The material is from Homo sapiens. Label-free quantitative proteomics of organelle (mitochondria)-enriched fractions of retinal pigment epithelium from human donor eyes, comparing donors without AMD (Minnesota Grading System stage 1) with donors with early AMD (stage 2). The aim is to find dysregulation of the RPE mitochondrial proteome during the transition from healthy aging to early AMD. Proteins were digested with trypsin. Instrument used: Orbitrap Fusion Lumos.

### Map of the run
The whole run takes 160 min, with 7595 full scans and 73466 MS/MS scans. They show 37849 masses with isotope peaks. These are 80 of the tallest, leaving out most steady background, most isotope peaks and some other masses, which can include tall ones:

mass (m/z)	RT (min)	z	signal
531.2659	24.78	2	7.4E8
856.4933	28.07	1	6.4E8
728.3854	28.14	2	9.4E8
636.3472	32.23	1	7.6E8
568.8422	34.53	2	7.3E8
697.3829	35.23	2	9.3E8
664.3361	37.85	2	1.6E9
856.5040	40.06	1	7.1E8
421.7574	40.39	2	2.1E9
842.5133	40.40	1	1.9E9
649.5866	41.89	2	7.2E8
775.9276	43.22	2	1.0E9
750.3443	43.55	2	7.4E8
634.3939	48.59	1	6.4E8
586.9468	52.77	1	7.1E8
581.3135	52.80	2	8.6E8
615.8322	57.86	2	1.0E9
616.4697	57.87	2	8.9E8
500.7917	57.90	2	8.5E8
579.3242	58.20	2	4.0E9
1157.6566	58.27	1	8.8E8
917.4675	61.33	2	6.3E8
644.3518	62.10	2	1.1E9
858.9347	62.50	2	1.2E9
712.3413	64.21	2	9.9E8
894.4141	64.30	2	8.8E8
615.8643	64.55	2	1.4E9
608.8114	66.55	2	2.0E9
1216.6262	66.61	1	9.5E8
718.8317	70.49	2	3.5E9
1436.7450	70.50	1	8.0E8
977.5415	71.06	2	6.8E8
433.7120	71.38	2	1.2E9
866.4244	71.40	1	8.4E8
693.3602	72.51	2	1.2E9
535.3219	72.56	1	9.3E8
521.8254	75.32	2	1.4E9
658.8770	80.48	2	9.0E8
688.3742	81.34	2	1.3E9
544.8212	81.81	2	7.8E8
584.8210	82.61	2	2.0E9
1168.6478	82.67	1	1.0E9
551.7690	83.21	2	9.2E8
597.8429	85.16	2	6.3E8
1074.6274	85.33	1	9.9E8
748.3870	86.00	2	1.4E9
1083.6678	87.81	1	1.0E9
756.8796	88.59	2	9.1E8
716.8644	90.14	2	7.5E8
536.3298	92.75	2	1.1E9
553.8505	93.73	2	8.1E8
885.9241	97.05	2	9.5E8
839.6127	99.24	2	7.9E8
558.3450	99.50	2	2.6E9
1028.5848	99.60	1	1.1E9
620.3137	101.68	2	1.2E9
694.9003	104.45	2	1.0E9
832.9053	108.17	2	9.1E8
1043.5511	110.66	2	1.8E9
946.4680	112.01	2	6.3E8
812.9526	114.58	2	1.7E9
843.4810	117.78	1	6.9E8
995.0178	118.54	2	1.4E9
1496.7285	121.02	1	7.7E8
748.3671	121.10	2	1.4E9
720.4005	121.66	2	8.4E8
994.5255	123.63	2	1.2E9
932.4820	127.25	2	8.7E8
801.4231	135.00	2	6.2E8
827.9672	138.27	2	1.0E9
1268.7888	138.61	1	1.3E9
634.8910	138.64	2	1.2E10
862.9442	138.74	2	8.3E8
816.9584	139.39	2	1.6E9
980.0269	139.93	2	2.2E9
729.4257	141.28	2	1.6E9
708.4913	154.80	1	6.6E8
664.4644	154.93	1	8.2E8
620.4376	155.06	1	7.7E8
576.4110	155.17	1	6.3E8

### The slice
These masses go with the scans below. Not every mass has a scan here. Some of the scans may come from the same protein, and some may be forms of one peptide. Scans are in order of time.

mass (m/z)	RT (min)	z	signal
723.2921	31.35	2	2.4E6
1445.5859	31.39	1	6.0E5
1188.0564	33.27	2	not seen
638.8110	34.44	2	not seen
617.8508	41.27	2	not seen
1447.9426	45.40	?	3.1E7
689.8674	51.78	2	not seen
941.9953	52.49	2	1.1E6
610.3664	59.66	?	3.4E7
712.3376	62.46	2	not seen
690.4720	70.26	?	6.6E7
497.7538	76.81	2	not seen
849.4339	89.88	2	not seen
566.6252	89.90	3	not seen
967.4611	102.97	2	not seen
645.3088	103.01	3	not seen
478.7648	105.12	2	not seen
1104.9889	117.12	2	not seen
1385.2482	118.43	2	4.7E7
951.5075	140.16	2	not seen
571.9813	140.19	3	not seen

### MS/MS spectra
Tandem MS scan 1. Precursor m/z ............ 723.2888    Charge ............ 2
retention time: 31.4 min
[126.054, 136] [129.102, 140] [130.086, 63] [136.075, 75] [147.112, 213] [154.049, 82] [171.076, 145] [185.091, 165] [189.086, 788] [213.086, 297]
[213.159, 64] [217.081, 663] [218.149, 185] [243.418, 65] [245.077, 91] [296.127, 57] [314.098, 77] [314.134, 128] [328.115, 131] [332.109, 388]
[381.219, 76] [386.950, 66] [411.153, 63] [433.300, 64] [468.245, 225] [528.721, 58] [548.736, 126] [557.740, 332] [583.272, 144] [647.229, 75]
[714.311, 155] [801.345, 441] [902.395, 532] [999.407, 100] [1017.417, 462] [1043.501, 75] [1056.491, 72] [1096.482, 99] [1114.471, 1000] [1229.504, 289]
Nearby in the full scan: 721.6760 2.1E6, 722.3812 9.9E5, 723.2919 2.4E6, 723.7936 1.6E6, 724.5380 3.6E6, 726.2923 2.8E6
Peak annotations: 147.112 -> y1+ +K; 218.149 -> y2+ +A; 468.245 -> y4+ +SY; 583.272 -> y5+ +D; 714.311 -> y6+ +M; 801.345 -> y7+ +S; 902.395 -> y8+ +T; 1017.417 -> y9+ +D; 1114.471 -> y10+ +P; 557.740 -> y10++; 1229.504 -> y11+ +D; 217.081 -> b2+ +SE; 332.109 -> b3+ +D; 129.102 -> y1-H2O+; 130.086 -> y1-NH3+; 999.407 -> y9-H2O+; 548.736 -> y10-H2O++; 314.098 -> b3-H2O+; 411.153 -> b4-H2O+; 189.086 -> a2+; 185.091 -> DP-CO internal; 213.086 -> DP internal; 245.077 -> ED internal; 314.134 -> PDT internal; 328.115 -> DPD internal; 647.229 -> PDTSMD internal; 136.075 -> imm(Y)
Interpretation: SEDPDTSMDSYAK
Posterior probability: 99%
Competing matches: none
Protein: Carnitine O-palmitoyltransferase 1, liver isoform (CPT1A, P50416)

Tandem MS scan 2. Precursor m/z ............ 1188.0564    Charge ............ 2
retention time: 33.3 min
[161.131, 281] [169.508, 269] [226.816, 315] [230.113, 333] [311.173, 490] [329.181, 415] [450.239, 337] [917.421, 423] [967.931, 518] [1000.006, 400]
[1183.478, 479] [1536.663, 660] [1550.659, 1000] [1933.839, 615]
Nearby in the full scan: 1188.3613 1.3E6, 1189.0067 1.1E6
Peak annotations: 1183.478 -> y11+; 1550.659 -> y15+; 1933.839 -> y19+; 230.113 -> b3+ +GAT; 329.181 -> b4+ +V; 311.173 -> b4-H2O+
Interpretation: GATVLPANTPGNVGSGKDQC(cam)C(cam)SGK
Posterior probability: 60%
Competing matches: none
Protein: Oxysterol-binding protein 1 (OSBP, P22059), if the peptide is right

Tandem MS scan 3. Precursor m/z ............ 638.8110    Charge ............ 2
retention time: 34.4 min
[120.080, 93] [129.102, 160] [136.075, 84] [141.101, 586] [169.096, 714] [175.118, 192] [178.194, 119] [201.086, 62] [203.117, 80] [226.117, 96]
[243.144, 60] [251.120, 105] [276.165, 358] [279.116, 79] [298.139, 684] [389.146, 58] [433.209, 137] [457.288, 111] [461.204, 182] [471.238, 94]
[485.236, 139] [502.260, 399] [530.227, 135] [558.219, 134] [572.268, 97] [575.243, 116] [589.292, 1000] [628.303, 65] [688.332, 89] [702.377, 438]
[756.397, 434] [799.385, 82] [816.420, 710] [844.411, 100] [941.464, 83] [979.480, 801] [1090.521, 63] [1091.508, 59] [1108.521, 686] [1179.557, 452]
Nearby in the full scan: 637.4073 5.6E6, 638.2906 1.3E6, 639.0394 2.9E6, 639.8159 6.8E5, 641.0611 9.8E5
Peak annotations: 175.118 -> y1+ +R; 276.165 -> y2+ +T; 502.260 -> y4+ +PE; 589.292 -> y5+ +S; 702.377 -> y6+ +I; 816.420 -> y7+ +N; 979.480 -> y8+ +Y; 1108.521 -> y9+ +E; 1179.557 -> y10+ +A; 169.096 -> b2+ +PA; 298.139 -> b3+ +E; 461.204 -> b4+ +Y; 575.243 -> b5+ +N; 688.332 -> b6+ +I; 485.236 -> y4-NH3+; 572.268 -> y5-NH3+; 799.385 -> y7-NH3+; 1090.521 -> y9-H2O+; 558.219 -> b5-NH3+; 141.101 -> a2+; 433.209 -> a4+; 201.086 -> AE internal; 136.075 -> imm(Y)
Interpretation: PAEYNISPETR
Posterior probability: 99%
Competing matches: none
Protein: NADH dehydrogenase [ubiquinone] 1 beta subcomplex subunit 4 (NDUFB4, O95168)

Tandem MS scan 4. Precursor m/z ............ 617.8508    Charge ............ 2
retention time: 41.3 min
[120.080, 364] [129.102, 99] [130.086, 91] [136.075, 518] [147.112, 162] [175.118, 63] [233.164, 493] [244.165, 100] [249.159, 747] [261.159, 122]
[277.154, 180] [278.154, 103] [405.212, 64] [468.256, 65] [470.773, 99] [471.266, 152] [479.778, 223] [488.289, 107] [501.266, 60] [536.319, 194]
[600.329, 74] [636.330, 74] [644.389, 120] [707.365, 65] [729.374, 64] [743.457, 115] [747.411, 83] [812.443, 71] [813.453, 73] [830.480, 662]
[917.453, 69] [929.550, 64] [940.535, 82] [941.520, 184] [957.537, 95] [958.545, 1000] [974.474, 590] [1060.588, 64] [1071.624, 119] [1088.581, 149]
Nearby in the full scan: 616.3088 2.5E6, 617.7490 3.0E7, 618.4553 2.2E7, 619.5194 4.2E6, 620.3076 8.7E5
Peak annotations: 147.112 -> y1+ +K; 278.154 -> y2+ +M; 488.289 -> y4+ +PL; 644.389 -> y5+ +R; 743.457 -> y6+ +V; 830.480 -> y7+ +S; 958.545 -> y8+ +Q; 479.778 -> y8++; 1071.624 -> y9+ +L; 536.319 -> y9++; 277.154 -> b2+ +YL; 405.212 -> b3+ +Q; 747.411 -> b6+ +SVR; 957.537 -> b8+ +PL; 1088.581 -> b9+ +M; 129.102 -> y1-H2O+; 130.086 -> y1-NH3+; 471.266 -> y4-NH3+; 813.453 -> y7-NH3+; 941.520 -> y8-NH3+; 249.159 -> a2+; 929.550 -> a8+; 1060.588 -> a9+; 136.075 -> imm(Y)
Interpretation: YLQSVRPLMK
Posterior probability: 99%
Competing matches: none
Protein: Carnitine O-palmitoyltransferase 1, liver isoform (CPT1A, P50416)

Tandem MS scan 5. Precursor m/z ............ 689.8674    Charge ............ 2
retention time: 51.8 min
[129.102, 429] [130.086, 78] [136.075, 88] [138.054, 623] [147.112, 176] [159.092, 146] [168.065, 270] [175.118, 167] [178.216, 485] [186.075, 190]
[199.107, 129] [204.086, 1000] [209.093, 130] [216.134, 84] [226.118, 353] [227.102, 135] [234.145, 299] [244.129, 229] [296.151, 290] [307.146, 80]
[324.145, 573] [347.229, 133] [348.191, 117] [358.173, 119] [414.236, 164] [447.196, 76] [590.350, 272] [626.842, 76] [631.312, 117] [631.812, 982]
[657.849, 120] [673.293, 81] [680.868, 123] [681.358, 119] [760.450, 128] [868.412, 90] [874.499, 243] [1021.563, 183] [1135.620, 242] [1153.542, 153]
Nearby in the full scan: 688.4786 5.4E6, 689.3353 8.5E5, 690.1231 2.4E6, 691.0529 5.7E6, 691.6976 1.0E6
Peak annotations: 147.112 -> y1+ +K; 234.145 -> y2+ +S; 347.229 -> y3+ +L; 590.350 -> y6+ +GSV; 760.450 -> y8+ +AV; 874.499 -> y9+ +N; 1021.563 -> y10+ +F; 1135.620 -> y11+ +N; 244.129 -> b2+ +DK; 358.173 -> b3+ +N; 129.102 -> y1-H2O+; 130.086 -> y1-NH3+; 226.118 -> b2-H2O+; 227.102 -> b2-NH3+; 673.293 -> b6-NH3+; 216.134 -> a2+; 680.868 -> precursor-H2O++; 681.358 -> precursor-NH3++; 447.196 -> NFNA internal
Interpretation: DKNFNAVGSVLSK
Posterior probability: 99%
Competing matches: none
Protein: Vacuolar protein sorting-associated protein 33A (VPS33A, Q96AX1)

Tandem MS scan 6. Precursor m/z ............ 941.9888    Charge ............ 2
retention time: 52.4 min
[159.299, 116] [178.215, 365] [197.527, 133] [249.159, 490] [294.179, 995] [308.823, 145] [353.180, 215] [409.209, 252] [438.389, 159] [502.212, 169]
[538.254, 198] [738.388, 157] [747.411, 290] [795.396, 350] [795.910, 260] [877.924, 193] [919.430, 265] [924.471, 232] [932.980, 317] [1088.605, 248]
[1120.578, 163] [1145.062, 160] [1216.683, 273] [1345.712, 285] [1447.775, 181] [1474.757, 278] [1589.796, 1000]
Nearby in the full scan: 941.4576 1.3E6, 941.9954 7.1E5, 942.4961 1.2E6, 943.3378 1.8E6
Relative to scan 4, this peptide measures about 648.28 Da heavier. Shared peaks include that scan's b6+ and b9+. Moved by the same mass: that scan's y1+ to 795.396 (y6+ here).
Peak annotations: 294.179 -> y2+ +FK; 409.209 -> y3+ +D; 538.254 -> y4+ +E; 795.396 -> y6+ +KE; 747.411 -> b6+; 1088.605 -> b9+ +PLM; 1216.683 -> b10+ +K; 1345.712 -> b11+ +E; 1474.757 -> b12+ +E; 1589.796 -> b13+ +D; 249.159 -> a2+; 932.980 -> precursor-H2O++; 502.212 -> KEED internal
Interpretation: YLQSVRPLMKEEDFK
Posterior probability: 90%
Competing matches: none
Protein: Carnitine O-palmitoyltransferase 1, liver isoform (CPT1A, P50416)

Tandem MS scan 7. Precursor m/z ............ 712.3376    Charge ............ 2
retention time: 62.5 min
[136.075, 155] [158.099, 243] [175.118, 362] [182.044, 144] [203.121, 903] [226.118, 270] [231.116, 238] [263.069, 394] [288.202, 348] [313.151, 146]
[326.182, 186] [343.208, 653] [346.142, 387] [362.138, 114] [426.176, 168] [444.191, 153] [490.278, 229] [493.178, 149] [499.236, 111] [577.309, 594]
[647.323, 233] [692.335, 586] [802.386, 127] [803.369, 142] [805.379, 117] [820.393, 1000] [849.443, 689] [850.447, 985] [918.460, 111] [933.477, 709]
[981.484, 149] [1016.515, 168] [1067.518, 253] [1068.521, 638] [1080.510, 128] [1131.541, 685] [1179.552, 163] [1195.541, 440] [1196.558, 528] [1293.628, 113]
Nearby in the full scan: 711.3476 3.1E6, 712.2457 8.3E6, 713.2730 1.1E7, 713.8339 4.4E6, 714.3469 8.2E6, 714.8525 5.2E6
Peak annotations: 175.118 -> y1+ +R; 849.443 -> y7+; 1067.518 -> y9+ +SM; 444.191 -> b4+; 426.176 -> b4-H2O+; 136.075 -> imm(Y)
Interpretation: MPQSMPEYALTR
Posterior probability: 90%
Competing matches: none
Protein: Lon protease homolog 2, peroxisomal (LONP2, Q86WA8)
Probable second peptide in the scan: MVDM(ox)LQDSFPAR, charge 2, m/z 713.33; its peaks: 231.116 -> b2+; 343.208 -> y3+; 346.142 -> b3+; 490.278 -> y4+; 493.178 -> b4+; 577.309 -> y5+; 692.335 -> y6+; 820.393 -> y7+; 933.477 -> y8+; 1080.510 -> y9+; 1195.541 -> y10+

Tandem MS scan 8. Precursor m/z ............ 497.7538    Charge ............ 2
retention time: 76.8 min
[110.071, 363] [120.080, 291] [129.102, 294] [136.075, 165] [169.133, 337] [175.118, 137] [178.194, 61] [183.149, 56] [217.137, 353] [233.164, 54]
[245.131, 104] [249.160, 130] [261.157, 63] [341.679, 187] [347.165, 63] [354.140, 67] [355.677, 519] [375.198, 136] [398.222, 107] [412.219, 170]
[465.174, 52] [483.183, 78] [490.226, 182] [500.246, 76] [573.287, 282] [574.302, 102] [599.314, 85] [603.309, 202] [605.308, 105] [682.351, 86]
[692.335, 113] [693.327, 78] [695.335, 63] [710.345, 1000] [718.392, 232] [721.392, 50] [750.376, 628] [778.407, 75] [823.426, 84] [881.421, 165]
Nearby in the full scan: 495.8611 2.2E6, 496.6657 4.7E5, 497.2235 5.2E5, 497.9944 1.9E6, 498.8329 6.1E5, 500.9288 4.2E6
Peak annotations: 175.118 -> y1+ +R; 375.198 -> y3+ +AE; 490.226 -> y4+ +D; 603.309 -> y5+ +L; 750.376 -> y6+ +F; 881.421 -> y7+ +M; 245.131 -> b2+ +LM; 217.137 -> a2+; 120.080 -> imm(F)
Interpretation: LMFLDAER
Posterior probability: 99%
Competing matches: none
Protein: Mechanosensitive cation channel TMEM63B (TMEM63B, Q5T3F8)

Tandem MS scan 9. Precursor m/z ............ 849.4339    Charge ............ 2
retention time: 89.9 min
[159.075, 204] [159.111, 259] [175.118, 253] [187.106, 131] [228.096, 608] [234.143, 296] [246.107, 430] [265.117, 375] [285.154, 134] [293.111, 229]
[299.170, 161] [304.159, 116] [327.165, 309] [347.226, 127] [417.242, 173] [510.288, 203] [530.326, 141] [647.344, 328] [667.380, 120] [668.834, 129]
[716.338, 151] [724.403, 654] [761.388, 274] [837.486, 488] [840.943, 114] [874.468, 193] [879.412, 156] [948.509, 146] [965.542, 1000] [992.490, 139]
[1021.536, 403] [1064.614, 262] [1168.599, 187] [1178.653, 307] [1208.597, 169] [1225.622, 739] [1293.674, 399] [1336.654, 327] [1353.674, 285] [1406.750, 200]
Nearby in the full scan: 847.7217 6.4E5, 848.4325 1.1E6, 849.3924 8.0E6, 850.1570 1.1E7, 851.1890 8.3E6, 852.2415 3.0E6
Peak annotations: 234.143 -> y2+ +SK; 347.226 -> y3+ +L; 510.288 -> y4+ +Y; 647.344 -> y5+ +H; 761.388 -> y6+ +N; 874.468 -> y7+ +L; 1021.536 -> y8+ +F; 1168.599 -> y9+ +F; 1225.622 -> y10+ +G; 1353.674 -> y11+ +Q; 159.075 -> b2+ +SA; 246.107 -> b3+ +S; 1208.597 -> y10-NH3+; 1336.654 -> y11-NH3+; 668.834 -> y11-NH3++; 228.096 -> b3-H2O+; 327.165 -> b4-H2O+; 159.111 -> SV-CO internal; 187.106 -> SV internal; 285.154 -> VQG internal
Interpretation: SASVQGFFLNHYLSK
Posterior probability: 99%
Competing matches: none
Protein: Prostaglandin reductase 3 (PTGR3, Q8N4Q0)

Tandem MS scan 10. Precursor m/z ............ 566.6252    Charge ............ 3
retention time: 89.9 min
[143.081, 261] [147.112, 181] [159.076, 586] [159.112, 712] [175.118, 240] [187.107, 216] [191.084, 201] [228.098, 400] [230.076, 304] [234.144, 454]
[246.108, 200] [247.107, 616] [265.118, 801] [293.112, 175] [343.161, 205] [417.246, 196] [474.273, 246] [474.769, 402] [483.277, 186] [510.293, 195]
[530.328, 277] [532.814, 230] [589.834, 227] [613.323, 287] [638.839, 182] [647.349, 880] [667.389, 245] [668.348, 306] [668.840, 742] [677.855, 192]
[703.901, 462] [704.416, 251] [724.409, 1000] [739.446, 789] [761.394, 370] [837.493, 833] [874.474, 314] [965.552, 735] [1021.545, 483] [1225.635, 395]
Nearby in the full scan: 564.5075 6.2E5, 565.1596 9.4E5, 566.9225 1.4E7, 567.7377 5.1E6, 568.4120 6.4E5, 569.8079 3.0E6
The same neutral mass as scan 9, in a different charge state and at about the same time. Recurring here: that scan's b3+, y2+, y4+, y5+, y6+, y7+, y8+ and y10+.
Peak annotations: 147.112 -> y1+ +K; 234.144 -> y2+ +S; 510.293 -> y4+ +YL; 647.349 -> y5+ +H; 761.394 -> y6+ +N; 874.474 -> y7+ +L; 1021.545 -> y8+ +F; 1225.635 -> y10+ +GF; 613.323 -> y10++; 159.076 -> b2+ +SA; 246.108 -> b3+ +S; 668.348 -> y11-H2O++; 668.840 -> y11-NH3++; 228.098 -> b3-H2O+
Interpretation: SASVQGFFLNHYLSK
Posterior probability: 99%
Competing matches: none
Protein: Prostaglandin reductase 3 (PTGR3, Q8N4Q0)

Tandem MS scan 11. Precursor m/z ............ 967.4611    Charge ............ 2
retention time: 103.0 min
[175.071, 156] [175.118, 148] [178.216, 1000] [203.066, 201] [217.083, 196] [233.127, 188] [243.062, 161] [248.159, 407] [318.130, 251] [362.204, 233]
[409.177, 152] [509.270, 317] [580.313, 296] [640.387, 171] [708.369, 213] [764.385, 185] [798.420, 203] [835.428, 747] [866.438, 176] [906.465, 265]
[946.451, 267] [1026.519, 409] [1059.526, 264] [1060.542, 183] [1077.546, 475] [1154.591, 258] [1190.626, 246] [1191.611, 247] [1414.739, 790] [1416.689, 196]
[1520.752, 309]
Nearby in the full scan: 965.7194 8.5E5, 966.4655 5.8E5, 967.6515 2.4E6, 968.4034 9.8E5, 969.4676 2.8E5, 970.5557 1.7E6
Peak annotations: 248.159 -> y2+ +TK; 362.204 -> y3+ +N; 509.270 -> y4+ +F; 580.313 -> y5+ +A; 798.420 -> y7+ +FA; 1026.519 -> y9+ +DI; 1414.739 -> y12+ +PYK; 866.438 -> y15++ +SET; 203.066 -> b2+ +SD; 175.071 -> a2+; 318.130 -> SET internal
Interpretation: SDSETPYKDIFAAFNTK
Posterior probability: 99%
Competing matches: none
Protein: Cytochrome c oxidase assembly protein COX18, mitochondrial (COX18, Q8N8Q8)

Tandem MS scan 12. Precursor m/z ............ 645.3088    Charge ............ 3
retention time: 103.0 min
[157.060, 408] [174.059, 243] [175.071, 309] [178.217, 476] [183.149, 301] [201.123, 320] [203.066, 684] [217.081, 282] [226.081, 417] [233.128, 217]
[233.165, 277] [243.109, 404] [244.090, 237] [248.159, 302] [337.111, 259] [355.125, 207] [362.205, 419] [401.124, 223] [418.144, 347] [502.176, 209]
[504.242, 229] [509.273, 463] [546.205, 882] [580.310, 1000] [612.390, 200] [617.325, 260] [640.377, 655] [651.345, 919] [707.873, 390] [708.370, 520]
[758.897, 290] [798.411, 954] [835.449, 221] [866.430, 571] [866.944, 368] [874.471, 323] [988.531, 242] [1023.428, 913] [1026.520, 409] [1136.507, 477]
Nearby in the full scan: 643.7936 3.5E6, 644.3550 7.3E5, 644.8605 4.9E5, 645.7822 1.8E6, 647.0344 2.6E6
Same neutral mass as scan 11, in a different charge state and at about the same time. The peaks in common include scan 11's b2+, y2+, y3+, y4+, y5+, y7+, y9+ and y15++.
Peak annotations: 248.159 -> y2+ +TK; 362.205 -> y3+ +N; 509.273 -> y4+ +F; 580.310 -> y5+ +A; 651.345 -> y6+ +A; 798.411 -> y7+ +F; 1026.520 -> y9+ +DI; 707.873 -> y12++ +PYK; 866.430 -> y15++ +SET; 203.066 -> b2+ +SD; 1023.428 -> b9+; 1136.507 -> b10+ +I; 401.124 -> b4-H2O+; 502.176 -> b5-H2O+; 175.071 -> a2+; 217.081 -> SE internal; 504.242 -> PYKD internal; 617.325 -> PYKDI internal; 708.370 -> y12++ 13C
Interpretation: SDSETPYKDIFAAFNTK
Posterior probability: 99%
Competing matches: none
Protein: Cytochrome c oxidase assembly protein COX18, mitochondrial (COX18, Q8N8Q8)

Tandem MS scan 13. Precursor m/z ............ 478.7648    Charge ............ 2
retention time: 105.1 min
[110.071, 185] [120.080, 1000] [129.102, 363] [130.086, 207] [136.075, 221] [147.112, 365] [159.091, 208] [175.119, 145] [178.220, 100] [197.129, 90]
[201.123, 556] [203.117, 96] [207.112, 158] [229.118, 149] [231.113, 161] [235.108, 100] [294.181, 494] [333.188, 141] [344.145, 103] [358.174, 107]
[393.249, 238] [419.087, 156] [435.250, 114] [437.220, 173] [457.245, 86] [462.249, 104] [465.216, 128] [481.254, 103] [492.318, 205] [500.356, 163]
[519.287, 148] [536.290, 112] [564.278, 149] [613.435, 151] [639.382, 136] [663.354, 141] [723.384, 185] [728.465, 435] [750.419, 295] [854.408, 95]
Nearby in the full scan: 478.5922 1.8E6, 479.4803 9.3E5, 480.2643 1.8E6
Peak annotations: 147.112 -> y1+ +K; 294.181 -> y2+ +F; 393.249 -> y3+ +V; 492.318 -> y4+ +V; 639.382 -> y5+ +F; 435.250 -> y7++ +FT(-h2o); 235.108 -> b2+ +SF; 465.216 -> b4+ +T(-h2o)F; 564.278 -> b5+ +V; 663.354 -> b6+ +V; 129.102 -> y1-H2O+; 130.086 -> y1-NH3+; 207.112 -> a2+; 437.220 -> a4+; 536.290 -> a5+; 203.117 -> FT(-h2o)-CO internal; 231.113 -> FT(-h2o) internal; 120.080 -> imm(F)
Interpretation: SFT(-h2o)FVVFK
Posterior probability: 90%
Competing matches: none
Protein: Carnitine O-palmitoyltransferase 1, liver isoform (CPT1A, P50416)

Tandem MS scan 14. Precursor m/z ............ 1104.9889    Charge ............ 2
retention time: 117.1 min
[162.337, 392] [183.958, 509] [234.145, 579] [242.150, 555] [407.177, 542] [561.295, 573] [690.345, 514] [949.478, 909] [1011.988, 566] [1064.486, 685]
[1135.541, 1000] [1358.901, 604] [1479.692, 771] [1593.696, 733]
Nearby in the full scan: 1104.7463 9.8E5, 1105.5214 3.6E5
Peak annotations: 561.295 -> y5+; 690.345 -> y6+ +E; 949.478 -> y8+ +MK; 1064.486 -> y9+ +D; 1135.541 -> y10+ +A; 1593.696 -> y14+; 242.150 -> LQ internal
Interpretation: DLQGAMDDLDADMKEAESVR
Posterior probability: 90%
Competing matches: none
Protein: Utrophin (UTRN, P46939)

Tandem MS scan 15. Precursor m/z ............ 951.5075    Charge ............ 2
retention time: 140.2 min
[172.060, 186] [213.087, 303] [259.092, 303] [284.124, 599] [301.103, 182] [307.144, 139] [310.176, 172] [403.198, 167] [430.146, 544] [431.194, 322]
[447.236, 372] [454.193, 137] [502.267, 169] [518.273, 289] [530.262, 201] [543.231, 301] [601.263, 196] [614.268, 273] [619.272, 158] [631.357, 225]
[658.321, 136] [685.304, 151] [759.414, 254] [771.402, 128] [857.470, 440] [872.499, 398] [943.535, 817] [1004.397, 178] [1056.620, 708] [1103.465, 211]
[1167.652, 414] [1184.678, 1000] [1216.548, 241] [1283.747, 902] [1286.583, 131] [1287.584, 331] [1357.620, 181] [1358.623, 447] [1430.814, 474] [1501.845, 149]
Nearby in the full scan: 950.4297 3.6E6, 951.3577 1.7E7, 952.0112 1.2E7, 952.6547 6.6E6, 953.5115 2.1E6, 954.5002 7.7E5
Peak annotations: 310.176 -> y2+ +YK; 447.236 -> y3+ +H; 518.273 -> y4+ +A; 631.357 -> y5+ +L; 759.414 -> y6+ +Q; 872.499 -> y7+ +L; 943.535 -> y8+ +A; 1056.620 -> y9+ +L; 1184.678 -> y10+ +Q; 1283.747 -> y11+ +V; 1430.814 -> y12+ +F; 1501.845 -> y13+ +A; 857.470 -> y15++ +PD; 619.272 -> b6+; 1167.652 -> y10-NH3+; 454.193 -> b5-H2O+; 601.263 -> b6-H2O+; 213.087 -> PD internal; 284.124 -> PDA internal; 431.194 -> PDAF internal; 530.262 -> PDAFV internal; 658.321 -> PDAFVQ internal
Interpretation: TSPDAFVQLALQLAHYK
Posterior probability: 99%
Competing matches: none
Protein: Carnitine O-palmitoyltransferase 1, liver isoform (CPT1A, P50416)

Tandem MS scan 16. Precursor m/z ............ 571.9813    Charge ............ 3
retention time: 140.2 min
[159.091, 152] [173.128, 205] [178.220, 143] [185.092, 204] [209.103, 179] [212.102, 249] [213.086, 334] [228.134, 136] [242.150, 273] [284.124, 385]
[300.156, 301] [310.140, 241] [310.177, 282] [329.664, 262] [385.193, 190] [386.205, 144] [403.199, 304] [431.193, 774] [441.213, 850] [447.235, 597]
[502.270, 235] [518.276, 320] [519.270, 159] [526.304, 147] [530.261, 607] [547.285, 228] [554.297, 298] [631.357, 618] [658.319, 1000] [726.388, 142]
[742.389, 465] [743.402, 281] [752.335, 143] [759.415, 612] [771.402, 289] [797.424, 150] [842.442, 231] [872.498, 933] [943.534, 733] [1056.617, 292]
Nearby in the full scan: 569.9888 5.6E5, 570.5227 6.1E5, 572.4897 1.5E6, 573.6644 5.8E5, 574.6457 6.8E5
Compared with scan 15, the neutral mass is about 188.08 Da lighter. Shared peaks include that scan's y2+, y3+, y4+, y5+, y6+, y7+, y8+ and y9+. Moved by the same mass: scan 15's b6+ to 431.193 (b4+ here).
Peak annotations: 310.177 -> y2+ +YK; 447.235 -> y3+ +H; 518.276 -> y4+ +A; 631.357 -> y5+ +L; 759.415 -> y6+ +Q; 872.498 -> y7+ +L; 943.534 -> y8+ +A; 1056.617 -> y9+ +L; 213.086 -> b2+ +PD; 284.124 -> b3+ +A; 431.193 -> b4+ +F; 530.261 -> b5+ +V; 658.319 -> b6+ +Q; 771.402 -> b7+ +L; 842.442 -> b8+ +A; 742.389 -> y6-NH3+; 185.092 -> a2+; 403.199 -> a4+; 502.270 -> a5+; 209.103 -> AH internal; 228.134 -> VQ internal; 242.150 -> QL internal
Interpretation: PDAFVQLALQLAHYK
Posterior probability: 99%
Competing matches: none
Protein: Carnitine O-palmitoyltransferase 1, liver isoform (CPT1A, P50416)

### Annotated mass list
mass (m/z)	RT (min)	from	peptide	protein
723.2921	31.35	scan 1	SEDPDTSMDSYAK	CPT1A
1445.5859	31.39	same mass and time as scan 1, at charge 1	SEDPDTSMDSYAK	CPT1A
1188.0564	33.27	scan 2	GATVLPANTPGNVGSGKDQC(cam)C(cam)SGK (uncertain)	OSBP, if the peptide is right
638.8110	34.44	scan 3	PAEYNISPETR	NDUFB4
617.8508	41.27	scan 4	YLQSVRPLMK	CPT1A
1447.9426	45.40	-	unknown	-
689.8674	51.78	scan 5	DKNFNAVGSVLSK	VPS33A
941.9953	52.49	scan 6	YLQSVRPLMKEEDFK	CPT1A
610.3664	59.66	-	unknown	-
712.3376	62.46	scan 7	MPQSMPEYALTR	LONP2
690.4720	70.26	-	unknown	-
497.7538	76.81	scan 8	LMFLDAER	TMEM63B
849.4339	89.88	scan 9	SASVQGFFLNHYLSK	PTGR3
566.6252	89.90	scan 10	SASVQGFFLNHYLSK	PTGR3
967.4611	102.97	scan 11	SDSETPYKDIFAAFNTK	COX18
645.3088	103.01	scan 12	SDSETPYKDIFAAFNTK	COX18
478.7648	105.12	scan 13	SFT(-h2o)FVVFK	CPT1A
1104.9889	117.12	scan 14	DLQGAMDDLDADMKEAESVR	UTRN
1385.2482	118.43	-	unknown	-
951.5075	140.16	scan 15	TSPDAFVQLALQLAHYK	CPT1A
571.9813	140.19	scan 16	PDAFVQLALQLAHYK	CPT1A

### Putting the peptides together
- Scans 1, 4, 6, 13, 15 and 16: 6 peptides of Carnitine O-palmitoyltransferase 1, liver isoform (CPT1A, P50416). These scans cover residues 186-200, 429-441, 456-463 and 564-580 of its 773 residues.